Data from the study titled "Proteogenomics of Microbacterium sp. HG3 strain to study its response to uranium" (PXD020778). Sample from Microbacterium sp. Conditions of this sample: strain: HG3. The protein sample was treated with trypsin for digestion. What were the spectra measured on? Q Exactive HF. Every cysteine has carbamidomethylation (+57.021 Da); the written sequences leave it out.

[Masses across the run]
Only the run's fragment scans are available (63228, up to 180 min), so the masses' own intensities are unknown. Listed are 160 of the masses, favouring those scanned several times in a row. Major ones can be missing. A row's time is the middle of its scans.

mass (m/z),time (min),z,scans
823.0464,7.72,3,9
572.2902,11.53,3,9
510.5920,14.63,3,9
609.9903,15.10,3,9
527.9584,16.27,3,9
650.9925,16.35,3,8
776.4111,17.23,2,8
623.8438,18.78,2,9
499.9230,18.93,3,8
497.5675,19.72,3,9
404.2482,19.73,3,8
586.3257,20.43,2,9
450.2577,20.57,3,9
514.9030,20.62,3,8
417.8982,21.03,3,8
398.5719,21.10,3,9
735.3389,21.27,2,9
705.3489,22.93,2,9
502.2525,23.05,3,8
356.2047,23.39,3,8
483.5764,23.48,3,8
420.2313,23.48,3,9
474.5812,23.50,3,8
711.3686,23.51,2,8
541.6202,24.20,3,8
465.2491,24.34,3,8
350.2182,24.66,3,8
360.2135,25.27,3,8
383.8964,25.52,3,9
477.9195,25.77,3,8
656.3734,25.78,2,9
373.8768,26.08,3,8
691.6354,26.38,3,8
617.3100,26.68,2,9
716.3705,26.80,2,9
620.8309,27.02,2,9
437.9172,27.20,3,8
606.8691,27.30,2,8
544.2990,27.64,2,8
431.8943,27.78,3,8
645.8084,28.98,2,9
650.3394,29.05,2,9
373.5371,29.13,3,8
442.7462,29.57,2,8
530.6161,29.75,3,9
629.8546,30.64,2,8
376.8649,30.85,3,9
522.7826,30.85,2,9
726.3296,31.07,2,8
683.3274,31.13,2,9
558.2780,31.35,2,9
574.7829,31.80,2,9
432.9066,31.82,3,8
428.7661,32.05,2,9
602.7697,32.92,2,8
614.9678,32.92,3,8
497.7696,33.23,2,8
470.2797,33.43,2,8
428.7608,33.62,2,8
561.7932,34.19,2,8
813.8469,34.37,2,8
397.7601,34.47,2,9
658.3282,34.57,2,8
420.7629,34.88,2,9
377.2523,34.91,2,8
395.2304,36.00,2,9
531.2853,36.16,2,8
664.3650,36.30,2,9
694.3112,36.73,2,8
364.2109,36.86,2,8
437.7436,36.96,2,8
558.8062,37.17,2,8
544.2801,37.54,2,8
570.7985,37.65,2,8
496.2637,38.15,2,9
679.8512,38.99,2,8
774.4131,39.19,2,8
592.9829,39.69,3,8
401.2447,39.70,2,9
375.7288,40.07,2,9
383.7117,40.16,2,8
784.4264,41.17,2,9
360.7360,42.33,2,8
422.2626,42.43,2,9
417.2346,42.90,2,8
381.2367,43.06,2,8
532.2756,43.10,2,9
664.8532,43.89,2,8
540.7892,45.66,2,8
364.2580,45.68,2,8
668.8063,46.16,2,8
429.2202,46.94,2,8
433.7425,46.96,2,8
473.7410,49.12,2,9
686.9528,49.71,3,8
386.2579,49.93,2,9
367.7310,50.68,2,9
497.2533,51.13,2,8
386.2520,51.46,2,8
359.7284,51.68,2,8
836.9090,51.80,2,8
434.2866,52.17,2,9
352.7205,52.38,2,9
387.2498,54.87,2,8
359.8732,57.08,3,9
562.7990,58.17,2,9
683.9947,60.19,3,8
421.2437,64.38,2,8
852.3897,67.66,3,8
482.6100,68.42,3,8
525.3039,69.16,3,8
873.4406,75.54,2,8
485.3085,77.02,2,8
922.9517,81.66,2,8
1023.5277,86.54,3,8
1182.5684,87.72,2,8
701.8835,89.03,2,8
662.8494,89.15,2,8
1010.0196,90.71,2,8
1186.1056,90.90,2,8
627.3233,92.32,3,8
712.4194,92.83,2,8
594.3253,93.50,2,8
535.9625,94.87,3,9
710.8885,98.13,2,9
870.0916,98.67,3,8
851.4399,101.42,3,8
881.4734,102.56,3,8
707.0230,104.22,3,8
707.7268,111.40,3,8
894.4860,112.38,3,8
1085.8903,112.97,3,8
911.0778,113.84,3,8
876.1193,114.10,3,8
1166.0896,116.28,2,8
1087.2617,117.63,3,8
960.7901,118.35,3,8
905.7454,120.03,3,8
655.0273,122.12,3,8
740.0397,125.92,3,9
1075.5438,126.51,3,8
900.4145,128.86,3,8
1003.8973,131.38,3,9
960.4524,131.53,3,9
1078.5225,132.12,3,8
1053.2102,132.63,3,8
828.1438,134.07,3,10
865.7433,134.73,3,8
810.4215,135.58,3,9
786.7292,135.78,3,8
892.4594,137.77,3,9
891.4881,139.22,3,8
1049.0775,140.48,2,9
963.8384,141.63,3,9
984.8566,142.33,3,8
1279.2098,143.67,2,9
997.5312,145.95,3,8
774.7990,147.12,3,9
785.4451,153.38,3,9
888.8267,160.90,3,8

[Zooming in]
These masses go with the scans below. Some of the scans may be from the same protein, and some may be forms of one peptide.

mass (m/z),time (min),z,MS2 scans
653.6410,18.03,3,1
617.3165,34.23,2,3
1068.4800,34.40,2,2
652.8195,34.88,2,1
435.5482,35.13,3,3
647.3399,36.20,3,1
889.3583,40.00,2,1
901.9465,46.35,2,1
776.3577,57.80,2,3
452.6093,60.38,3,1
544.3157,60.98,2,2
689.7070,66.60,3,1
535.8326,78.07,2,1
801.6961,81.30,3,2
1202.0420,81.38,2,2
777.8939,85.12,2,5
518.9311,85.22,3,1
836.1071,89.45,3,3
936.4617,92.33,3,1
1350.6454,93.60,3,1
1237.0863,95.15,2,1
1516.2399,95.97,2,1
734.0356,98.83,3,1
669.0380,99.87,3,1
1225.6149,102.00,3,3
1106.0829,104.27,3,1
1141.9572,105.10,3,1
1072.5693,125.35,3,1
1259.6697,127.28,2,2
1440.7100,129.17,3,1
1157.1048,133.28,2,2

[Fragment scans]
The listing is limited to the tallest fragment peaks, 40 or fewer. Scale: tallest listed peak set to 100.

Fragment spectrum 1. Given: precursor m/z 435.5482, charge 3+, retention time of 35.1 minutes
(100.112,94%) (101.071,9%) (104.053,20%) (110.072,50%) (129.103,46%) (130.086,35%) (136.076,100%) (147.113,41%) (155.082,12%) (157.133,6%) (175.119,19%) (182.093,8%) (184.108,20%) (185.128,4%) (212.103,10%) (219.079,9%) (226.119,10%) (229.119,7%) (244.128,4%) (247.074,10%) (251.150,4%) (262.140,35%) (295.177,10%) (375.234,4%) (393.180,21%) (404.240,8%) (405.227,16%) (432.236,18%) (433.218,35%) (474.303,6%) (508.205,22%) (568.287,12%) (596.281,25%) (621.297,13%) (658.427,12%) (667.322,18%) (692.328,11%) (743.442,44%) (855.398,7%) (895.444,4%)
Ion assignments:
136.076	immonium Y
110.072	immonium H
129.103	y1-H2O
147.113	y1
130.086	y1-NH3
262.140	y2
433.218	b4-NH3
596.281	b5-NH3
508.205	y4
393.180	y3
104.053	immonium M
432.236	b4-H2O
667.322	b6-NH3
621.297	y5
692.328	y6
247.074	int DM
295.177	b3-H2O
219.079	int DM-CO
101.071	a1
182.093	b2-H2O
855.398	y7
229.119	int LD
157.133	int AL-CO
185.128	int AL
244.128	y2-H2O
251.150	int LH
First choice: QALHYALDMDK [99%]
From: ABC transporter substrate-binding protein (MLI01_02740, A0A4Y4B3E1, Microbacterium maritypicum)

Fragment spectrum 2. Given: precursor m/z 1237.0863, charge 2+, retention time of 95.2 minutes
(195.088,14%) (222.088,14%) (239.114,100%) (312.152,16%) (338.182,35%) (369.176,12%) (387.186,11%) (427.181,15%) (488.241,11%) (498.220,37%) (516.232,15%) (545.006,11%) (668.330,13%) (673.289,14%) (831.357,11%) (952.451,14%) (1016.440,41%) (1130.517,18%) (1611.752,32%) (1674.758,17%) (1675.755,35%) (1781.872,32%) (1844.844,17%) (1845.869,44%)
Ion assignments:
1016.440	y9
498.220	b5-H2O
1675.755	y15 M+1
1674.758	y15
516.232	b5
427.181	b4-H2O
673.289	y5
668.330	b7-H2O
831.357	y7
387.186	int SLDA
First choice: ESLDAIGIDTTLDIGQSASM(ox)YEK [90%]
From: ABC transporter substrate-binding protein (MLI01_02740, A0A4Y4B3E1, Microbacterium maritypicum)

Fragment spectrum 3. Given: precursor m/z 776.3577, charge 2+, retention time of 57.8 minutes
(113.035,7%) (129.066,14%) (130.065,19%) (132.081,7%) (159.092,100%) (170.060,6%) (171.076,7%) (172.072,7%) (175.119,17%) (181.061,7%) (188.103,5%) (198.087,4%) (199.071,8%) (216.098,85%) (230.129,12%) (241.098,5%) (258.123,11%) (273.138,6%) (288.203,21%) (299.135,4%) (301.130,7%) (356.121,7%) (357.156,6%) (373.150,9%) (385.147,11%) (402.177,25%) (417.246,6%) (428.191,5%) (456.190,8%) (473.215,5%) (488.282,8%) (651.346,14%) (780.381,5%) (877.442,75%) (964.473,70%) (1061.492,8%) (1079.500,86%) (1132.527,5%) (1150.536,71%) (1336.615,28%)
Ion assignments:
159.092	immonium W
1079.500	y9
216.098	b2
877.442	y7
1150.536	y10
964.473	y8
1336.615	y11
402.177	b3
288.203	y2
175.119	y1
651.346	y5
230.129	int WA-CO
258.123	int WA
385.147	b3-NH3
373.150	int WAD
456.190	b4-NH3
199.071	b2-NH3
488.282	y4
1061.492	y9-H2O
301.130	int NW
417.246	y3
780.381	y6
188.103	a2
1132.527	y10-H2O
473.215	b4
198.087	b2-H2O
First choice: TNWADSPEYAELR [99%]
From: ABC transporter substrate-binding protein (MLI01_02740, A0A4Y4B3E1, Microbacterium maritypicum)

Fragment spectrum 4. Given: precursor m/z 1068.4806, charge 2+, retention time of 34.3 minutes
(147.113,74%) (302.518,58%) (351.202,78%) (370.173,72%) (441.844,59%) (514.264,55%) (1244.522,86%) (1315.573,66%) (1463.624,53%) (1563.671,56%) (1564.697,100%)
Ion assignments:
1244.522	y10
351.202	y3
147.113	y1
370.173	b4-H2O
1315.573	y11
1563.671	y13
514.264	y4
First choice: TGTQGQTFADENKDEYGFK [90%]

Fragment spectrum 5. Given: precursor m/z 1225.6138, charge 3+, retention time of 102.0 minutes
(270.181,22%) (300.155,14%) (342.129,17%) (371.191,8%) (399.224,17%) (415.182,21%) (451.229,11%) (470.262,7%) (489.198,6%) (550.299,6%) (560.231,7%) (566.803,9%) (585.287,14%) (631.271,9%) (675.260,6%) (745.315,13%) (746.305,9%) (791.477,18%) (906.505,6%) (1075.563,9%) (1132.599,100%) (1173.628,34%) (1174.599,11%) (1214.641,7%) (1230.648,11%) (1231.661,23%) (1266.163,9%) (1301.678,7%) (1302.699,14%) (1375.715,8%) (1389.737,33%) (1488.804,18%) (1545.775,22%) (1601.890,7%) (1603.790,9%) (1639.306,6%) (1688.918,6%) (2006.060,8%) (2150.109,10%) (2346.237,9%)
Ion assignments:
1132.599	y9
1173.628	y22^2+
1389.737	y12
1231.661	y10
1545.775	y29^2+
270.181	b3
415.182	int VEAD
1488.804	y13
791.477	y6
342.129	int DPE
399.224	b4
300.155	int VEA
585.287	b6
1302.699	y11
451.229	y3
1230.648	y23^2+
2150.109	y20
566.803	y9^2+
1075.563	y20^2+
1266.163	y24^2+
2346.237	y22
631.271	int PEDFAA
1603.790	b32-H2O^2+
2006.060	y18
1301.678	y25^2+
470.262	b5
1214.641	y10-NH3
1601.890	y14
1688.918	y15
906.505	y7
550.299	y4
489.198	int PEDF
First choice: AVVEADPEDFAANPVGSGPYSLVSAVPEDKLVFER [99%]
From: ABC transporter substrate-binding protein (MLI01_02740, A0A4Y4B3E1, Microbacterium maritypicum)

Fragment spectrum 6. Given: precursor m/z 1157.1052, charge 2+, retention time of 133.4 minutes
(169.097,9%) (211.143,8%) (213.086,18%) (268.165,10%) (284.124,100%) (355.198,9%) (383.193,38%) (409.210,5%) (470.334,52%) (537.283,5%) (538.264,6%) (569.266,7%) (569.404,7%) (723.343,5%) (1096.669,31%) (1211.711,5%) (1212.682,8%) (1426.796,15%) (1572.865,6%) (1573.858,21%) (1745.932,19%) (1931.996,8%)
Ion assignments:
284.124	b3
470.334	y4
383.193	b4
1096.669	y10
213.086	b2
268.165	int PAV
169.097	int PA
355.198	a4
211.143	int PL
569.266	b5
569.404	y5
1572.865	y14
723.343	b7-H2O
1211.711	y11
First choice: DPAVWTAFDVDPLTTDVPLLK [90%]

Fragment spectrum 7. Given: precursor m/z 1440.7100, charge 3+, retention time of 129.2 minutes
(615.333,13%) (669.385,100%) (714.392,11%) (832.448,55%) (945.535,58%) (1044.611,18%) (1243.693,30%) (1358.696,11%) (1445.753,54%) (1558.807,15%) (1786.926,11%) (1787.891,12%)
Ion assignments:
669.385	y5
945.535	y7
832.448	y6
1445.753	y12
1243.693	y10
1044.611	y8
1558.807	y13
615.333	b6
1358.696	y11
1786.926	y15
714.392	b7
First choice: TLLDTAVQQEGDEQQKTWDQAFDLLSDQAVLYPLFHR selected as M+1 [35%] / TLLDTAVQ(deam)QEGDEQQKTWDQAFDLLSDQAVLYPLFHR [10%] / TLLDTAVQQEGDEQQKTWDQ(deam)AFDLLSDQAVLYPLFHR [10%] / TLLDTAVQQEGDEQQ(deam)KTWDQAFDLLSDQAVLYPLFHR [10%]
From: ABC transporter substrate-binding protein (MLI01_02740, A0A4Y4B3E1, Microbacterium maritypicum), if the peptide is right

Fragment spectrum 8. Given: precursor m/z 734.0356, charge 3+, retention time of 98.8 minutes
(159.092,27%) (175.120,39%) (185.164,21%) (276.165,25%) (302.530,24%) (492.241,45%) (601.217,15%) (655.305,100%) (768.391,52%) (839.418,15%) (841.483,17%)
Ion assignments:
655.305	y5
768.391	y6
492.241	y4
175.120	y1
159.092	immonium W
276.165	y2
839.418	y7
First choice: AKWIAETFLDDAALYSETR [90%]

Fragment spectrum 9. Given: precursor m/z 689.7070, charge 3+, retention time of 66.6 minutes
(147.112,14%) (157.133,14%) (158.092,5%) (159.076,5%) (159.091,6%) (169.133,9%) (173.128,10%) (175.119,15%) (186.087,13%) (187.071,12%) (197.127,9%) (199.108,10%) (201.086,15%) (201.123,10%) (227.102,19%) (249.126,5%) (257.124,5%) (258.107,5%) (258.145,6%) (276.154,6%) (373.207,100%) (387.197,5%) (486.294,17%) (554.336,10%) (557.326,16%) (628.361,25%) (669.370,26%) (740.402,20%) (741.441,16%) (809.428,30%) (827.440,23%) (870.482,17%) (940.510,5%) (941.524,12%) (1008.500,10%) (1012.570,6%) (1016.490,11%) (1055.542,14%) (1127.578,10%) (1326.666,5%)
Ion assignments:
373.207	y3
809.428	b9-H2O
669.370	b7
628.361	y6
827.440	b9
740.402	b8
227.102	int PE
486.294	y4
870.482	y8
557.326	y5
741.441	y7
201.086	int AE
147.112	y1
1055.542	b11
187.071	int AD
941.524	y9
554.336	b6
199.108	int PE-CO
201.123	int SL
1127.578	y11
173.128	int SL-CO
258.145	y2-H2O
1012.570	y10
276.154	y2
159.076	int AS
940.510	b10
258.107	int ADA
1326.666	b14
First choice: VRGAVADASLDAAELAALPEK [99%]

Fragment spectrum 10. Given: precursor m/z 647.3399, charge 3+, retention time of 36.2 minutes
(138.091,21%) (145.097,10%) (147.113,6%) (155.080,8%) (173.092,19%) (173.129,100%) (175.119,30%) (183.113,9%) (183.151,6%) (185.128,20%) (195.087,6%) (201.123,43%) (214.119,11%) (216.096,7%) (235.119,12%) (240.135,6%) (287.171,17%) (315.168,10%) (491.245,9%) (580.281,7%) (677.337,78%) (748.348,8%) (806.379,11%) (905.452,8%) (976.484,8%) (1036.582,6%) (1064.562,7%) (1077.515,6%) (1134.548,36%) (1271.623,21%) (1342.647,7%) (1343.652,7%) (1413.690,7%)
Ion assignments:
173.129	a2
677.337	y6
201.123	b2
1134.548	y11
175.119	y1
1271.623	y12
185.128	int IA
173.092	int TA
287.171	a4
806.379	y7
214.119	int GGV
145.097	int TA-CO
315.168	b4
183.113	b2-H2O
905.452	y8
976.484	y9
155.080	int PG
1413.690	y14
580.281	y5
1343.652	y13 M+1
1342.647	y13
216.096	int TGG
240.135	b3-H2O
1077.515	y10
195.087	int HG
First choice: VTGGVIAAHGTAVEPGFNSR [99%]

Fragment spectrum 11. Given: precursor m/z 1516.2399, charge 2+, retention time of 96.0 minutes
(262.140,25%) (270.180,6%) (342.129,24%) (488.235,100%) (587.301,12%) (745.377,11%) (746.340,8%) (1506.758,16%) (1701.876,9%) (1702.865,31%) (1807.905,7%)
Ion assignments:
488.235	y4
1702.865	y17 M+1
262.140	y2
342.129	int DPE
587.301	y5
745.377	y7
1701.876	y17
270.180	b3
First choice: AVVEADPEDFAANPVGSGPYSLVSAVPEDK selected as M+1 [60%]
From: ABC transporter substrate-binding protein (MLI01_02740, A0A4Y4B3E1, Microbacterium maritypicum), if the peptide is right

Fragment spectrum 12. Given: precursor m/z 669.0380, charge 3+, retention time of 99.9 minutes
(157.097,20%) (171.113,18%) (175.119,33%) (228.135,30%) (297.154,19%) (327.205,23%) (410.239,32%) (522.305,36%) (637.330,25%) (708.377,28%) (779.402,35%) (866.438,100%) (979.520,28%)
Ion assignments:
866.438	y8
522.305	y4
779.402	y7
175.119	y1
228.135	b3
979.520	y9
708.377	y6
637.330	y5
327.205	b4
157.097	b2
171.113	int AV
First choice: VGAVSIPTSTLLSAADLAYR [95%] / IGAVSIPSSTLLSAADLAYR [5%]

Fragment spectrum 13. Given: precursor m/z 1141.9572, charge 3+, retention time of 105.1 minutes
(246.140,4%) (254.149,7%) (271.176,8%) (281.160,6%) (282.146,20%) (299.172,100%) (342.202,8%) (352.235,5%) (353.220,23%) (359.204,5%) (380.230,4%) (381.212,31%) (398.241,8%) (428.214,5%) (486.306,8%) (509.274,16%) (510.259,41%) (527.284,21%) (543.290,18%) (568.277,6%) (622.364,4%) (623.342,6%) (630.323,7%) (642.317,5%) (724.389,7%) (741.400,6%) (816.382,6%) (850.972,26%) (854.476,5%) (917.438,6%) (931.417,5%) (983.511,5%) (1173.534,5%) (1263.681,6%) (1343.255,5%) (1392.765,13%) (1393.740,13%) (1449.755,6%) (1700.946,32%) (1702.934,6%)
Ion assignments:
299.172	b3
510.259	b5-NH3
1700.946	y16
381.212	b4-NH3
850.972	y16^2+
527.284	b5
282.146	b3-NH3
509.274	b5-H2O
1392.765	y27^2+
342.202	int IVE
486.306	y4
271.176	a3
398.241	b4
724.389	b7-NH3
281.160	b3-H2O
623.342	b6-NH3
380.230	b4-H2O
622.364	b6-H2O
First choice: QGIVEITGTEGTIVIPDPNTFGGAISITRPLTR [60%]
From: Gfo/Idh/MocA family oxidoreductase (PWF71_12080, A0AAJ5V989, Microbacterium maritypicum), if the peptide is right

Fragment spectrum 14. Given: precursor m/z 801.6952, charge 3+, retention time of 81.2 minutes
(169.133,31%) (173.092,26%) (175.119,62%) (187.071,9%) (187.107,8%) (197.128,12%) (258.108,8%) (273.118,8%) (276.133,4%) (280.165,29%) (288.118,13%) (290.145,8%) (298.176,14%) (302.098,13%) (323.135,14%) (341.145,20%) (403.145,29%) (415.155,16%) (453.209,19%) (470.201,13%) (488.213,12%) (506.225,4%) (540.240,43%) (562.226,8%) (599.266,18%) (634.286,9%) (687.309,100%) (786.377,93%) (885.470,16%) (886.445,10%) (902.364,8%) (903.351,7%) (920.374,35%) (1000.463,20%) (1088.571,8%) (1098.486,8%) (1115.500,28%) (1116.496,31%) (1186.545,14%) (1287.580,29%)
Ion assignments:
687.309	y5
786.377	y6
175.119	y1
540.240	y4
920.374	b9
1116.496	b11
169.133	int PV-CO
1287.580	y11
280.165	int PVT-H2O
403.145	int TADD
1115.500	y9
173.092	int AT
341.145	b4-H2O
453.209	y3
599.266	int PVTADD
415.155	int QNGD
298.176	int PVT
1186.545	y10
302.098	int ADD
288.118	int TAD
197.128	int PV
488.213	b5-H2O
187.071	b2
634.286	b6
273.118	y2-NH3
258.108	b3
1098.486	b11-H2O
290.145	y2
902.364	b9-H2O
903.351	b9-NH3
276.133	int FQ
506.225	b5
First choice: EGATFQNGDPVTADDVVFSYDR [99%]
From: ABC transporter substrate-binding protein (MLI01_02740, A0A4Y4B3E1, Microbacterium maritypicum)

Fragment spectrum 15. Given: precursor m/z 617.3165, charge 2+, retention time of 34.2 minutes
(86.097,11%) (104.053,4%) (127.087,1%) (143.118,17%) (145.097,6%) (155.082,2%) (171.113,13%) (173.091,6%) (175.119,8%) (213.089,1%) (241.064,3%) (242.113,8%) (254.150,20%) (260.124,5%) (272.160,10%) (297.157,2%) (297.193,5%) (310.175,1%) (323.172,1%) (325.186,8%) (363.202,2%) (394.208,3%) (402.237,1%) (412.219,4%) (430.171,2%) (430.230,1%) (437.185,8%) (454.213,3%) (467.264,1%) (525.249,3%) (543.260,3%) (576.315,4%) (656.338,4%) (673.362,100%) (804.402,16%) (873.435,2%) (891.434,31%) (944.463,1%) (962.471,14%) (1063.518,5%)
Ion assignments:
673.362	y7
891.434	y9
254.150	b3-H2O
143.118	a2
804.402	y8
962.471	y10
171.113	b2
86.097	immonium L/I
272.160	b3
175.119	y1
325.186	b4-H2O
242.113	int PGS
173.091	int TA
145.097	int TA-CO
260.124	int TAS
1063.518	y11
412.219	b5-H2O
104.053	immonium M
576.315	y6
656.338	y7-NH3
543.260	b6-H2O
155.082	int PG
944.463	y10-H2O
127.087	int PG-CO
402.237	a5
430.230	b5
First choice: GLTASMPGSSAVR [99%]

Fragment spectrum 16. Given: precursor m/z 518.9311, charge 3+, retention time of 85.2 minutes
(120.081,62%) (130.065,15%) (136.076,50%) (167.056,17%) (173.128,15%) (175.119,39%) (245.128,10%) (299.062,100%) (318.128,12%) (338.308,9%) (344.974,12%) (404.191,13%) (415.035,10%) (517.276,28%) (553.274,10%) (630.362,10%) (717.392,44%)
Ion assignments:
120.081	immonium F
136.076	immonium Y
717.392	y6
175.119	y1
517.276	y4
404.191	y3
318.128	int TTD
630.362	y5
245.128	int PF
First choice: ITTDYPFSLINDR [90%]
From: ABC transporter substrate-binding protein (MLI01_02740, A0A4Y4B3E1, Microbacterium maritypicum)

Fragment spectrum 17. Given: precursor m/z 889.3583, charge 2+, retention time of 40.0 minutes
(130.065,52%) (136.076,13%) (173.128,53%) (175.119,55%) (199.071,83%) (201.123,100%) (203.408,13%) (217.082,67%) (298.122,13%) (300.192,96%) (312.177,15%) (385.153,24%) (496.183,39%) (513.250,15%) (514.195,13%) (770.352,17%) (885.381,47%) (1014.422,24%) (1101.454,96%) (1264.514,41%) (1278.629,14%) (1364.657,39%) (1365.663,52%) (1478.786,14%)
Ion assignments:
1101.454	y9
199.071	int SE-H2O
217.082	int SE
175.119	y1
885.381	y7
1264.514	y10
496.183	b4-H2O
1014.422	y8
385.153	b3
770.352	y6
513.250	y4
312.177	y2
136.076	immonium Y
298.122	b2
514.195	b4
First choice: (pyro)-QWSEYSEDEQNSHR [99%]

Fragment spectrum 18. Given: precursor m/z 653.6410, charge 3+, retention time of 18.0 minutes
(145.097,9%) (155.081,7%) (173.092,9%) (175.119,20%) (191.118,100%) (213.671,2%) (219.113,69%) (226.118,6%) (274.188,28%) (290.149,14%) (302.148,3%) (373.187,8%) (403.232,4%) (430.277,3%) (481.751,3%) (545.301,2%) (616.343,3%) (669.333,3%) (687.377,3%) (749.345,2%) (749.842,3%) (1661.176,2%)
Ion assignments:
191.118	a2
219.113	b2
274.188	y2
175.119	y1
290.149	b3
173.092	int AT
145.097	int AT-CO
373.187	b4-H2O
155.081	int AT-H2O
403.232	y3
481.751	y7^2+
669.333	y5
749.842	y12^2+ M+1
749.345	y12^2+
First choice: AFATASAFDDHRHEEVR [99%]
Probable second peptide in the scan: AGLEGSKEDKGAEAADAALR (3+, m/z 653.66): y4 430.277, y5 545.301, y6 616.343, y7 687.377

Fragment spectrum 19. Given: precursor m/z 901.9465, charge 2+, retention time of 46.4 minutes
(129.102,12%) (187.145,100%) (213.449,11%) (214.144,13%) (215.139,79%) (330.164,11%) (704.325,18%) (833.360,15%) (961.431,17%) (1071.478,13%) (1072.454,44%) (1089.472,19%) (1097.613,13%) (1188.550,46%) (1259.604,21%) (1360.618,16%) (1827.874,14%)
Ion assignments:
187.145	a2
215.139	b2
1188.550	y10
1072.454	y9-NH3
1259.604	y11
1089.472	y9
704.325	y6
961.431	y8
1360.618	y12
833.360	y7
1071.478	y9-H2O
129.102	y1-H2O
330.164	int LDT
First choice: TLLDTAVQQEGDEQQK [99%]
From: ABC transporter substrate-binding protein (MLI01_02740, A0A4Y4B3E1, Microbacterium maritypicum)

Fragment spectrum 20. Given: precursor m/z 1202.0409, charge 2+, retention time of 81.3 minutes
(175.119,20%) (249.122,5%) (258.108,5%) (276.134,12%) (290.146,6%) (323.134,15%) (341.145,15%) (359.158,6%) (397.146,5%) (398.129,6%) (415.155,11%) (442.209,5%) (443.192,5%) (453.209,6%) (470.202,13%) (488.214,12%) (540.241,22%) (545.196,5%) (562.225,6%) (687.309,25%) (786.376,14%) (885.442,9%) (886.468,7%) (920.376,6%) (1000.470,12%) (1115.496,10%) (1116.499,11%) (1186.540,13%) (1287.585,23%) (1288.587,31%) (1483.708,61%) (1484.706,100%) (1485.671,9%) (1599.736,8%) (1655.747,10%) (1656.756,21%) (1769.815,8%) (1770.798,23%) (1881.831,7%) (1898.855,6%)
Same neutral mass as scan 14, at another charge and at about the same time. Recurring here: scan 14's y2, y3, y4, y5, y6, y9, y10 and y11.
Ion assignments:
1484.706	y13 M+1
1483.708	y13
1288.587	b13
687.309	y5
1287.585	y11
540.241	y4
175.119	y1
341.145	b4-H2O
786.376	y6
1186.540	y10
276.134	int FQ
1000.470	y8
488.214	b5-H2O
1116.499	b11
415.155	int QNGD
1115.496	y9
1655.747	y15
885.442	y7
1769.815	y16
920.376	b9
453.209	y3
290.146	y2
359.158	b4
249.122	int TF
258.108	b3
First choice: EGATFQNGDPVTADDVVFSYDR [99%]
From: ABC transporter substrate-binding protein (MLI01_02740, A0A4Y4B3E1, Microbacterium maritypicum)

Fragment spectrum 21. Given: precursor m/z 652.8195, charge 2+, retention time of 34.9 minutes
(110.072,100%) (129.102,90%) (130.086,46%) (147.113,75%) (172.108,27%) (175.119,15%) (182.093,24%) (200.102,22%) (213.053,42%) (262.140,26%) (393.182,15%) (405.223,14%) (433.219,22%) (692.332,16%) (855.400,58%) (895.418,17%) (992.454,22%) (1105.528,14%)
The same neutral mass as scan 1, in a different charge state and at about the same time. The peaks in common include that scan's y1, y2, y3, y6 and y7.
Ion assignments:
110.072	immonium H
129.102	y1-H2O
147.113	y1
855.400	y7
130.086	y1-NH3
172.108	a2
262.140	y2
182.093	b2-H2O
200.102	b2
433.219	b4-NH3
992.454	y8
895.418	b8-NH3
692.332	y6
393.182	y3
1105.528	y9
First choice: QALHYALDMDK [99%]
From: ABC transporter substrate-binding protein (MLI01_02740, A0A4Y4B3E1, Microbacterium maritypicum)

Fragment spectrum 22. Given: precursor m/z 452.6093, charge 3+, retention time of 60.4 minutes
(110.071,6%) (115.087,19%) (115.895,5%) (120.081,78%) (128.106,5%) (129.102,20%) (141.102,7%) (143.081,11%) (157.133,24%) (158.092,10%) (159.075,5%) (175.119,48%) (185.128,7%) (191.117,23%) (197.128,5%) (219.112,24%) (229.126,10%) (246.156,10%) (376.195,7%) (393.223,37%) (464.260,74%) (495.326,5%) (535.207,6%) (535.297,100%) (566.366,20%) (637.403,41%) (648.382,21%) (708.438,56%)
Ion assignments:
535.297	y5
120.081	immonium F
464.260	y4
708.438	b8
175.119	y1
637.403	b7
393.223	y3
157.133	int AL-CO
219.112	int AF
191.117	int AF-CO
648.382	y6
566.366	b6
115.087	int AA-CO
143.081	int AA
246.156	y2
229.126	y2-NH3
158.092	y1-NH3
376.195	y3-NH3
185.128	int AL
197.128	int PV
495.326	b5
First choice: KPVVAAAALAAFAR [99%]

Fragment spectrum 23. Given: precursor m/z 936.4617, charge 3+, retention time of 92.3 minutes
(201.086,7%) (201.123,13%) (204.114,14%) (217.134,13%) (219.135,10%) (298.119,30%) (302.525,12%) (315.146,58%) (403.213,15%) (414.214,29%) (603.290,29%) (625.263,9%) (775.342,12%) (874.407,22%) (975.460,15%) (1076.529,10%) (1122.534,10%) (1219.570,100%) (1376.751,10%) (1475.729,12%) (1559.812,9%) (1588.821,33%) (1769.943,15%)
Ion assignments:
1219.570	y11
315.146	b2
1588.821	b15
298.119	b2-NH3
414.214	b3
603.290	y5
874.407	y8
403.213	y3
1769.943	y17
975.460	y9
201.123	int TV
775.342	y7
1475.729	b14
1122.534	y10
1559.812	y15
201.086	int AE
First choice: WQVVSEDGHPIAGVIPFTVGDAEPMR [90%]

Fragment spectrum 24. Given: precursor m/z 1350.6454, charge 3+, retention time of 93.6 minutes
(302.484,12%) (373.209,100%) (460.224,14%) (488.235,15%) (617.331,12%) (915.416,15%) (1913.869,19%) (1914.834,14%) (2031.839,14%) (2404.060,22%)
Ion assignments:
373.209	y3
2404.060	y20
1913.869	y16
488.235	y4
915.416	y7
617.331	int PATSFL
First choice: IIGTGMLGNATPATSFLPETYPNYHEASTVYTYDPEK selected as M+1 [50%] / IIGTGMLGN(deam)ATPATSFLPETYPNYHEASTVYTYDPEK [5%]
From: ABC transporter substrate-binding protein (MLI01_02740, A0A4Y4B3E1, Microbacterium maritypicum), if the peptide is right

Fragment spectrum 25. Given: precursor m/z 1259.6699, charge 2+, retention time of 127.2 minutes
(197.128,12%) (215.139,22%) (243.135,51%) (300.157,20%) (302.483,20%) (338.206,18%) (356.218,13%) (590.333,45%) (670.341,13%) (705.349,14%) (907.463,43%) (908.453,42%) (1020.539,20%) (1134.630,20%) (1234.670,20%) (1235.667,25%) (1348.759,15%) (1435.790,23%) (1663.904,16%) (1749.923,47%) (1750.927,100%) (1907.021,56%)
Ion assignments:
243.135	b2
1749.923	y16
590.333	y5
907.463	y8
1235.667	y11 M+1
215.139	a2
1234.670	y11
1020.539	y9
300.157	int LAD
338.206	b3-H2O
705.349	y6
356.218	b3
670.341	b7
First choice: ELLADAGVSDLSITLLTTDTGWVK [90%]
From: ABC transporter substrate-binding protein (MLI01_02740, A0A4Y4B3E1, Microbacterium maritypicum)

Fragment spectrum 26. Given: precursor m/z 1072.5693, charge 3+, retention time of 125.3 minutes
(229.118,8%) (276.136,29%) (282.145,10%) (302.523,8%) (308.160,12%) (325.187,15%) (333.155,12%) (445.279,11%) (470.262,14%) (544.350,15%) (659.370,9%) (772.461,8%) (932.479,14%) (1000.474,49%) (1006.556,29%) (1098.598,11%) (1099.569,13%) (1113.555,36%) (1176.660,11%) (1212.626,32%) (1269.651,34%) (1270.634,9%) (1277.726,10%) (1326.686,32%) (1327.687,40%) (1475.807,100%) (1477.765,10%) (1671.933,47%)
Ion assignments:
1475.807	y15
1000.474	b9
1671.933	y17
1113.555	b10
1269.651	b12
1212.626	b11
276.136	int FQ
1006.556	y10
544.350	y6
325.187	int QPV
470.262	int QELV
333.155	int GFQ
1176.660	y12
445.279	y5
1277.726	y13
659.370	y7
229.118	int LD
772.461	y8
First choice: LPTAWSSQELVGFQPVPTTGLSFLDVGVAAK [90%]
From: ABC transporter substrate-binding protein (MLI01_02740, A0A4Y4B3E1, Microbacterium maritypicum)

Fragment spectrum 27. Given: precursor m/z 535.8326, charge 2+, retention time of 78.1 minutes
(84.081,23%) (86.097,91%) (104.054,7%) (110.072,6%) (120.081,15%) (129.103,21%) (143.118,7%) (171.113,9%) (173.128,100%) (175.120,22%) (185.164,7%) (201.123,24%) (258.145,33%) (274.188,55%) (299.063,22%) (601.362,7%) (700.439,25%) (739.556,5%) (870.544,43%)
Ion assignments:
173.128	a2
86.097	immonium L/I
274.188	y2
870.544	y8
258.145	b3
700.439	y6
201.123	b2
175.120	y1
171.113	int IG
143.118	int IG-CO
601.362	y5
First choice: SIGLVVLDVR [99%]

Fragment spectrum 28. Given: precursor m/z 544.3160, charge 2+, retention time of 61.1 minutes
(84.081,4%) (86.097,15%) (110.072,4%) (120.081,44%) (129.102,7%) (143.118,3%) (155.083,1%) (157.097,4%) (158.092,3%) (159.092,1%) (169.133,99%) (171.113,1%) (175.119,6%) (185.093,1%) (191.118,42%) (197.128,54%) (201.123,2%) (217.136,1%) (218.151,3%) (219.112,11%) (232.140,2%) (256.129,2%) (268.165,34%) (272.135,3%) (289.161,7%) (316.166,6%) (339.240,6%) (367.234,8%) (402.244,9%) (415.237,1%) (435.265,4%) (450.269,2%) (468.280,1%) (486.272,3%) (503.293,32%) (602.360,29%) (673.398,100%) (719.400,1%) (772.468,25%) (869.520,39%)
Ion assignments:
673.398	y7
169.133	int PV-CO
197.128	int PV
120.081	immonium F
191.118	a2
869.520	y9
268.165	int PVA
503.293	y5
602.360	y6
772.468	y8
86.097	immonium L/I
219.112	b2
402.244	y4
367.234	int PVAV
289.161	y3
175.119	y1
316.166	b3
435.265	y9^2+
486.272	b5
158.092	y1-NH3
143.118	int VA-CO
272.135	y3-NH3
201.123	int VT
232.140	y2
468.280	int PVAVT
171.113	int VA
415.237	b4
First choice: AFPVAVTIGGR [99%]
From: YdeI/OmpD-associated family protein (PWF71_15105, A0AAJ5VAD6, Microbacterium maritypicum)

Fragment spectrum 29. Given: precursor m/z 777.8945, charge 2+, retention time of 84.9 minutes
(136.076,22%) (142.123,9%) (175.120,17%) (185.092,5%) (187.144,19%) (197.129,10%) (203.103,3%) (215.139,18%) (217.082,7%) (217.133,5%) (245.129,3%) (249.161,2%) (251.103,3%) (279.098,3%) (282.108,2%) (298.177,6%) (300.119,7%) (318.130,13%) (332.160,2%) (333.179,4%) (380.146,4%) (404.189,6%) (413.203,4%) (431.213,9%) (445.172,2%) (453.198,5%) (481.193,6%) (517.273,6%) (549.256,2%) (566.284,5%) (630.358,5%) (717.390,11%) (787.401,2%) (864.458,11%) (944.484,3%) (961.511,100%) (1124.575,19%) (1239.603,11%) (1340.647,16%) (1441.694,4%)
The same neutral mass as scan 16, at another charge and at about the same time. Shared peaks include that scan's y1, y3, y4, y5 and y6.
Ion assignments:
961.511	y8
136.076	immonium Y
1124.575	y9
187.144	a2
215.139	b2
175.120	y1
1340.647	y11
318.130	int TTD
717.390	y6
1239.603	y10
864.458	y7
197.129	b2-H2O
431.213	b4
217.082	int TD
300.119	int TTD-H2O
298.177	b3-H2O
517.273	y4
481.193	int TTDY
404.189	y3
185.092	int TT-H2O
630.358	y5
217.133	int PF-CO
380.146	int TDY
1441.694	y12
413.203	b4-H2O
279.098	int DY
203.103	int TT
245.129	int PF
251.103	int DY-CO
944.484	y8-NH3
332.160	int PFS
First choice: ITTDYPFSLINDR [99%]
From: ABC transporter substrate-binding protein (MLI01_02740, A0A4Y4B3E1, Microbacterium maritypicum)

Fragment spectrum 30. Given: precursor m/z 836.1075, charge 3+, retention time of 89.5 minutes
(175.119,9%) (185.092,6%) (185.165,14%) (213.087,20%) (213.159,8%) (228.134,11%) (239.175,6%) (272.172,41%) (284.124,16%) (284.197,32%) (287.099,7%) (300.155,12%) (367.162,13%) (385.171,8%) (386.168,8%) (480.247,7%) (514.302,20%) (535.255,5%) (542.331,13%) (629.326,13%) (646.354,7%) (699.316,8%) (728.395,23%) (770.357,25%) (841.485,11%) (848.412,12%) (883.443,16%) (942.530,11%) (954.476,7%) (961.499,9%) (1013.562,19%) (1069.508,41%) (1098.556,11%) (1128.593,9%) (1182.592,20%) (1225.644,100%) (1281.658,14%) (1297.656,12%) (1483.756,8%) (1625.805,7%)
Ion assignments:
1225.644	y11
272.172	y2
1069.508	b10
770.357	b7
728.395	y6
213.087	int PD
1182.592	b11
514.302	y4
1013.562	y9
284.124	int PDA
883.443	b8
185.165	int LV-CO
1281.658	b12
629.326	y5
300.155	int IAD
841.485	y7
942.530	y8
1128.593	y10
175.119	y1
385.171	int PDAT
699.316	b6
213.159	int LV
954.476	b9
185.092	int PD-CO
535.255	b10^2+
First choice: FTQHNAAIADLVPDATIVDLEPR [90%]

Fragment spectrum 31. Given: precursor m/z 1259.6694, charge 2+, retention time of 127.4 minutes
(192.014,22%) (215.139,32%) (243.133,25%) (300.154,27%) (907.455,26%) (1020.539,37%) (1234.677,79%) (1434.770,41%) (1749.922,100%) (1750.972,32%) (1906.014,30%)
The same precursor as scan 25 and at about the same time. Shared peaks include that scan's b2, y8, y9, y11 and y16.
Ion assignments:
1749.922	y16
1234.677	y11
1434.770	y13
1020.539	y9
215.139	a2
1906.014	y18
300.154	int LAD
907.455	y8
243.133	b2
First choice: ELLADAGVSDLSITLLTTDTGWVK [90%]
From: ABC transporter substrate-binding protein (MLI01_02740, A0A4Y4B3E1, Microbacterium maritypicum)

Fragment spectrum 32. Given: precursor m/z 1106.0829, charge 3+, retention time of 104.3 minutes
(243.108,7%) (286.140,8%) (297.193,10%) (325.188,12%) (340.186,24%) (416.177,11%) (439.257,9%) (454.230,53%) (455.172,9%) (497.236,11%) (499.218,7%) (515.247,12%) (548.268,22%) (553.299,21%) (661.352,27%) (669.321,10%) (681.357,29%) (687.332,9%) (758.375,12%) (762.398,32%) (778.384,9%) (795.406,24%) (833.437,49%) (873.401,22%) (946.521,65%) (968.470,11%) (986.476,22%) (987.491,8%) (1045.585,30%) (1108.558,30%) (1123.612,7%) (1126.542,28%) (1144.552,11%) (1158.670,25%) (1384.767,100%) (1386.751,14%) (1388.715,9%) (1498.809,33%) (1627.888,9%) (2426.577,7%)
Ion assignments: no ion series assigned
First choice: unidentified

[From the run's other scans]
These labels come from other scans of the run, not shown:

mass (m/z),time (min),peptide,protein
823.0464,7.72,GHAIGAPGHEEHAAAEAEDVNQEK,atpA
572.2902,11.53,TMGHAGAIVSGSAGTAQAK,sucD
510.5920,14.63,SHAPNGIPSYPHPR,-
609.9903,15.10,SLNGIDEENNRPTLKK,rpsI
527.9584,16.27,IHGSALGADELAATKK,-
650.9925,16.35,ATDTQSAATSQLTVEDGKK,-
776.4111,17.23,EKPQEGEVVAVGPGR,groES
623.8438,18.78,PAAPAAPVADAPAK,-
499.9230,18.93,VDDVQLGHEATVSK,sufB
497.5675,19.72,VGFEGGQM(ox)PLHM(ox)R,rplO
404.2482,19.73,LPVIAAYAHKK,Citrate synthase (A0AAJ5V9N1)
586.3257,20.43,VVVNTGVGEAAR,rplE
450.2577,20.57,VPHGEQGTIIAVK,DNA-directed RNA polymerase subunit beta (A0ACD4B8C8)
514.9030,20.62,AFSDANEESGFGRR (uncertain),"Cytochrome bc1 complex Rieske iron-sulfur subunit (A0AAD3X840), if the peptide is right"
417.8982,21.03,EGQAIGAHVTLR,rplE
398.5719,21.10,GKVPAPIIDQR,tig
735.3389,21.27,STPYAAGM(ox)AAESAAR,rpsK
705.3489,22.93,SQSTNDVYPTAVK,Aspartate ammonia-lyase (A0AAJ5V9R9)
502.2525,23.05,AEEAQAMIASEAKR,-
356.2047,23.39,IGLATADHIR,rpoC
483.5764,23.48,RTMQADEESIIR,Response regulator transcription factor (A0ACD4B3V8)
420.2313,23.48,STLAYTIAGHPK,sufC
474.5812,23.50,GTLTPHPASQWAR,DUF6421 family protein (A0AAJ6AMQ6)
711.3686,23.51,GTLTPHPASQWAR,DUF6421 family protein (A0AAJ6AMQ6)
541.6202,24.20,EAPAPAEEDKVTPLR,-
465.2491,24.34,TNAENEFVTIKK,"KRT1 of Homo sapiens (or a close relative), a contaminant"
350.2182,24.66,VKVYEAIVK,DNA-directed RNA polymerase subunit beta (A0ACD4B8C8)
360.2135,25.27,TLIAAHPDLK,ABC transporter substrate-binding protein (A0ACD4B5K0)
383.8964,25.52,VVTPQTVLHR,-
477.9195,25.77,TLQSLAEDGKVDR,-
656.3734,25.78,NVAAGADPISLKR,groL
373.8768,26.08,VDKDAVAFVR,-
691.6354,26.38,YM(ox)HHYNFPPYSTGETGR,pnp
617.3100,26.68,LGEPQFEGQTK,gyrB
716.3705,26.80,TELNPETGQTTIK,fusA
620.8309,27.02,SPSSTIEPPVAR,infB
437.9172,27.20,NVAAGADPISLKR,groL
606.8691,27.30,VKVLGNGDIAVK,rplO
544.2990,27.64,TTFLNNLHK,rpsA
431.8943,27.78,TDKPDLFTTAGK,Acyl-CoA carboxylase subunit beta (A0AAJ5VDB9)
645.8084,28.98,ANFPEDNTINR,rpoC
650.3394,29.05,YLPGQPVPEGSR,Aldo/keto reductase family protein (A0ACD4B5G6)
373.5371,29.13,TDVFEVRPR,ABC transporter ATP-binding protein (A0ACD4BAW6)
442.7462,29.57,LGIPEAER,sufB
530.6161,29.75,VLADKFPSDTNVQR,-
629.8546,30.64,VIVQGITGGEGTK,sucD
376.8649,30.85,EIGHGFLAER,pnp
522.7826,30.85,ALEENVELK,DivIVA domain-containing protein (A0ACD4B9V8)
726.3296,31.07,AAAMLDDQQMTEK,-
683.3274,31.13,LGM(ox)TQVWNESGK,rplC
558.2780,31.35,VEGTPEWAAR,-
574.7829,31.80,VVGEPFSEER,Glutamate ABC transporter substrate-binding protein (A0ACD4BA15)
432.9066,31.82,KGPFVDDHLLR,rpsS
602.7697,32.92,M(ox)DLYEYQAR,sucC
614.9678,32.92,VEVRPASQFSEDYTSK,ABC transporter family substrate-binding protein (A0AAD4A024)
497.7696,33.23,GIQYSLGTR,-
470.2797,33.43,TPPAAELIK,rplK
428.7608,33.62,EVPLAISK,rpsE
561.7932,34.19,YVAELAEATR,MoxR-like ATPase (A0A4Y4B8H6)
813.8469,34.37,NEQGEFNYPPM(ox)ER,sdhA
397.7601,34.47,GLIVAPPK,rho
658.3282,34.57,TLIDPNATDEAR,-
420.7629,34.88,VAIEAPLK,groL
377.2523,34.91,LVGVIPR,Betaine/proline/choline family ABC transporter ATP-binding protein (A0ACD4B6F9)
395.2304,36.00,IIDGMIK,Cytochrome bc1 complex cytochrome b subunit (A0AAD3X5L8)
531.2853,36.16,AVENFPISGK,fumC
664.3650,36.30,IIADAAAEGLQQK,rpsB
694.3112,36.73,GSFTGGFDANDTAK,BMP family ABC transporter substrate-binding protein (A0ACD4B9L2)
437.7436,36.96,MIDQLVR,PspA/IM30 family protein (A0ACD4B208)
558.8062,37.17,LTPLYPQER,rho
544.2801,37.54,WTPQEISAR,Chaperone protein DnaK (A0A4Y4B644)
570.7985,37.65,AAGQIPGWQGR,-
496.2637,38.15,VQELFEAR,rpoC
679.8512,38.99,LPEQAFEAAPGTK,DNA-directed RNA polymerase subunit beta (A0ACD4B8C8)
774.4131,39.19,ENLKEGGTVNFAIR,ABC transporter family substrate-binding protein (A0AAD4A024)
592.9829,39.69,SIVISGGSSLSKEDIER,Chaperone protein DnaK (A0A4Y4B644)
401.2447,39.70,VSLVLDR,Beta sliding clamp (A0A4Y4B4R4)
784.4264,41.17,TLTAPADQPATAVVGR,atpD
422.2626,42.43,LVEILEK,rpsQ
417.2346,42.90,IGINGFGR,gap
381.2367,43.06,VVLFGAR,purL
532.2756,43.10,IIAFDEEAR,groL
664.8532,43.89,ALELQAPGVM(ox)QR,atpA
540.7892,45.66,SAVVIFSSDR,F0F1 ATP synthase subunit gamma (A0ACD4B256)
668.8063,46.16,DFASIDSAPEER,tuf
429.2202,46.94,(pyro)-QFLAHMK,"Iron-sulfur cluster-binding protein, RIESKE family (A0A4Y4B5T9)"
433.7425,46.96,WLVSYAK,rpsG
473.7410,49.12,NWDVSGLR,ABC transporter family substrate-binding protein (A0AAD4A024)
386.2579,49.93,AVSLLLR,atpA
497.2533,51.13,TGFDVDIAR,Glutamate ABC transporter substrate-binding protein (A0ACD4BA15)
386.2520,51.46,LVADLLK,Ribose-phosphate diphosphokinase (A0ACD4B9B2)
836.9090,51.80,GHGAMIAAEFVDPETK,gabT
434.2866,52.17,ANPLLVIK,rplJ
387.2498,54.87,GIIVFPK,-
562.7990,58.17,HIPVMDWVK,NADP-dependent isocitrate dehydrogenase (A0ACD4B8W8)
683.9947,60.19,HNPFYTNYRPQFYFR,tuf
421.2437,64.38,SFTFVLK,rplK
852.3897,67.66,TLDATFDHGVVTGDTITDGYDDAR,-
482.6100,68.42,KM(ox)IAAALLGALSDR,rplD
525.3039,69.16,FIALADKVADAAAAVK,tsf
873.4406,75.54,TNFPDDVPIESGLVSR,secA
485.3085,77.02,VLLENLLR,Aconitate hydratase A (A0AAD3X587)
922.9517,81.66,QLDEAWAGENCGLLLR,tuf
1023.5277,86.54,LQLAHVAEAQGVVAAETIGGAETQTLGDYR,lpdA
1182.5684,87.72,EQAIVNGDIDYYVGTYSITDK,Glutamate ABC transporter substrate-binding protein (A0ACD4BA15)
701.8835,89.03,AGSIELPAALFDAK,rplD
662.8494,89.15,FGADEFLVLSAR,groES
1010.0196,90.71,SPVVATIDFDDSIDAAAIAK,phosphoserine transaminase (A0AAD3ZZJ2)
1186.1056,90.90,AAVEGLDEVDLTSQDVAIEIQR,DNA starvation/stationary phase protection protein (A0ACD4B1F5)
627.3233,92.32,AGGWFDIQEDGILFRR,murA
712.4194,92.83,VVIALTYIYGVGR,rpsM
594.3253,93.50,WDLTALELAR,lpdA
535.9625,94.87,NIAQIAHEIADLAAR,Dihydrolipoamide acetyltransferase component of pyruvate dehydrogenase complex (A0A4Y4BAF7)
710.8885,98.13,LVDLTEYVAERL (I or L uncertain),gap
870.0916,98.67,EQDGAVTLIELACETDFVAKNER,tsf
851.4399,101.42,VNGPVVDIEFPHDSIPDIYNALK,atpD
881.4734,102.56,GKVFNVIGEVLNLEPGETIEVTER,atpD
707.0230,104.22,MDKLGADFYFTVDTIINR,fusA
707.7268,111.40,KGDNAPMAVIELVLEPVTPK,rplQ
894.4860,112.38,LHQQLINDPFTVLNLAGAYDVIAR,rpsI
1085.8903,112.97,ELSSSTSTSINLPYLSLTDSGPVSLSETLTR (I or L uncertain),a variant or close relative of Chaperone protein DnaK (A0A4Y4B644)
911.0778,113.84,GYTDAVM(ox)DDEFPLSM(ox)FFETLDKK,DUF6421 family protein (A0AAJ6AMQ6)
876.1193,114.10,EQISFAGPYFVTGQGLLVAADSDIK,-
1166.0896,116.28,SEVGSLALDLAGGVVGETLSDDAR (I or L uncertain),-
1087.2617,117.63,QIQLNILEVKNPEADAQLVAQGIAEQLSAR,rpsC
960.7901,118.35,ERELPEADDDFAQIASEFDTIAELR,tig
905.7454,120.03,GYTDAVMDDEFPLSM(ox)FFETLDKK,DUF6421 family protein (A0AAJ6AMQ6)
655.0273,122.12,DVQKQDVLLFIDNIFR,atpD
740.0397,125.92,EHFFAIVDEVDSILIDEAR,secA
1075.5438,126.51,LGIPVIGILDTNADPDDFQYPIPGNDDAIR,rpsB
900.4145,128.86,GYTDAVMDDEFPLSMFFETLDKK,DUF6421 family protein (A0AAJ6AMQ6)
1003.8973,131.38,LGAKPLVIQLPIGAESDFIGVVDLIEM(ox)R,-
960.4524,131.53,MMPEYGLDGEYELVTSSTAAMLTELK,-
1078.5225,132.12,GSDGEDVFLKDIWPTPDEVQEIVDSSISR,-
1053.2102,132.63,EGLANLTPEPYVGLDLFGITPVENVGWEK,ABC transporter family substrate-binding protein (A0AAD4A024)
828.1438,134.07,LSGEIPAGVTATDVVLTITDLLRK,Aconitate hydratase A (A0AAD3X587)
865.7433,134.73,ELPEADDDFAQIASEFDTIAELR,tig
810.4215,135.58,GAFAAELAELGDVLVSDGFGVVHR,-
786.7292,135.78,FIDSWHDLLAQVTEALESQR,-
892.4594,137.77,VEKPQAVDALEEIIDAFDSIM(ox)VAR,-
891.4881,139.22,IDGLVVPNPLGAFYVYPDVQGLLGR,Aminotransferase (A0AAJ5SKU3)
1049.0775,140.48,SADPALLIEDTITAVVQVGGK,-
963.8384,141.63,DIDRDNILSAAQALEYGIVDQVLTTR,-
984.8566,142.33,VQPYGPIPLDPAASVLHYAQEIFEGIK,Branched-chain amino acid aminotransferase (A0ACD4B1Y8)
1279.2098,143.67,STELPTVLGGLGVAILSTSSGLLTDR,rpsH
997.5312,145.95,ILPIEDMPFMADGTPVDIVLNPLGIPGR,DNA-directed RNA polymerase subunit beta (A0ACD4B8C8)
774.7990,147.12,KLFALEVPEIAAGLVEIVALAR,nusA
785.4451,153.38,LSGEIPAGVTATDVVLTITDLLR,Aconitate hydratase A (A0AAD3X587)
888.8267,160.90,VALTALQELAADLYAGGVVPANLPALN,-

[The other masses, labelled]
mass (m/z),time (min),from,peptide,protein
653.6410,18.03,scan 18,AFATASAFDDHRHEEVR,-
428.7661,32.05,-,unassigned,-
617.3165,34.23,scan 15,GLTASMPGSSAVR,-
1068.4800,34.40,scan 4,TGTQGQTFADENKDEYGFK,-
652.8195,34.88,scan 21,QALHYALDMDK,ABC transporter substrate-binding protein (A0A4Y4B3E1)
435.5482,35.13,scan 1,QALHYALDMDK,ABC transporter substrate-binding protein (A0A4Y4B3E1)
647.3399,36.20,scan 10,VTGGVIAAHGTAVEPGFNSR,-
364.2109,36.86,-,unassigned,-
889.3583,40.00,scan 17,(pyro)-QWSEYSEDEQNSHR,-
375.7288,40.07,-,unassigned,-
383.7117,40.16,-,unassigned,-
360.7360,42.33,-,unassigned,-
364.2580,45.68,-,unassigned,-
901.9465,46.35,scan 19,TLLDTAVQQEGDEQQK,ABC transporter substrate-binding protein (A0A4Y4B3E1)
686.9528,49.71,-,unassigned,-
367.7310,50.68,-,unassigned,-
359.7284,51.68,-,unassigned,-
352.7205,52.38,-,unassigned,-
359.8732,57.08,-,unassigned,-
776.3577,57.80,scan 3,TNWADSPEYAELR,ABC transporter substrate-binding protein (A0A4Y4B3E1)
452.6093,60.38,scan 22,KPVVAAAALAAFAR,-
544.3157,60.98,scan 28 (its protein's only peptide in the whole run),AFPVAVTIGGR,YdeI/OmpD-associated family protein (A0AAJ5VAD6) (rests on one peptide)
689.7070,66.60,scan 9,VRGAVADASLDAAELAALPEK,-
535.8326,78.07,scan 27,SIGLVVLDVR,-
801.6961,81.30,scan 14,EGATFQNGDPVTADDVVFSYDR,ABC transporter substrate-binding protein (A0A4Y4B3E1)
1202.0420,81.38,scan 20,EGATFQNGDPVTADDVVFSYDR,ABC transporter substrate-binding protein (A0A4Y4B3E1)
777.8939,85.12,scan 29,ITTDYPFSLINDR,ABC transporter substrate-binding protein (A0A4Y4B3E1)
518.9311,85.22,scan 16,ITTDYPFSLINDR,ABC transporter substrate-binding protein (A0A4Y4B3E1)
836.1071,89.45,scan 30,FTQHNAAIADLVPDATIVDLEPR,-
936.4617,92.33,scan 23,WQVVSEDGHPIAGVIPFTVGDAEPMR,-
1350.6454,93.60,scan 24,IIGTGMLGNATPATSFLPETYPNYHEASTVYTYDPEK selected as M+1 (uncertain),"ABC transporter substrate-binding protein (A0A4Y4B3E1), if the peptide is right"
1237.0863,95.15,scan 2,ESLDAIGIDTTLDIGQSASM(ox)YEK,ABC transporter substrate-binding protein (A0A4Y4B3E1)
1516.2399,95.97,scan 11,AVVEADPEDFAANPVGSGPYSLVSAVPEDK selected as M+1 (uncertain),"ABC transporter substrate-binding protein (A0A4Y4B3E1), if the peptide is right"
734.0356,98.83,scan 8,AKWIAETFLDDAALYSETR,-
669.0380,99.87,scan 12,VGAVSIPTSTLLSAADLAYR,-
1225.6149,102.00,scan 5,AVVEADPEDFAANPVGSGPYSLVSAVPEDKLVFER,ABC transporter substrate-binding protein (A0A4Y4B3E1)
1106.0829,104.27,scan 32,unassigned,-
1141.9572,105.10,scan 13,QGIVEITGTEGTIVIPDPNTFGGAISITRPLTR (uncertain),"Gfo/Idh/MocA family oxidoreductase (A0AAJ5V989), if the peptide is right"
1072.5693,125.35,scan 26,LPTAWSSQELVGFQPVPTTGLSFLDVGVAAK,ABC transporter substrate-binding protein (A0A4Y4B3E1)
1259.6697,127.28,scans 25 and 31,ELLADAGVSDLSITLLTTDTGWVK,ABC transporter substrate-binding protein (A0A4Y4B3E1)
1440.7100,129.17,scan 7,TLLDTAVQQEGDEQQKTWDQAFDLLSDQAVLYPLFHR selected as M+1 (only a guess),"ABC transporter substrate-binding protein (A0A4Y4B3E1), if the peptide is right"
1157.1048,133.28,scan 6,DPAVWTAFDVDPLTTDVPLLK,-

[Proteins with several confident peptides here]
- Scans 1, 2, 3, 5, 14, 16, 19, 20, 21, 25, 26, 29 and 31: 9 peptides of ABC transporter substrate-binding protein (MLI01_02740, A0A4Y4B3E1, Microbacterium maritypicum). These scans cover residues 119-140, 170-182, 192-226, 308-318, 358-381, 389-411, 451-479 and 502-532 of its 532 residues. Scans 7, 11 and 24 may belong here too.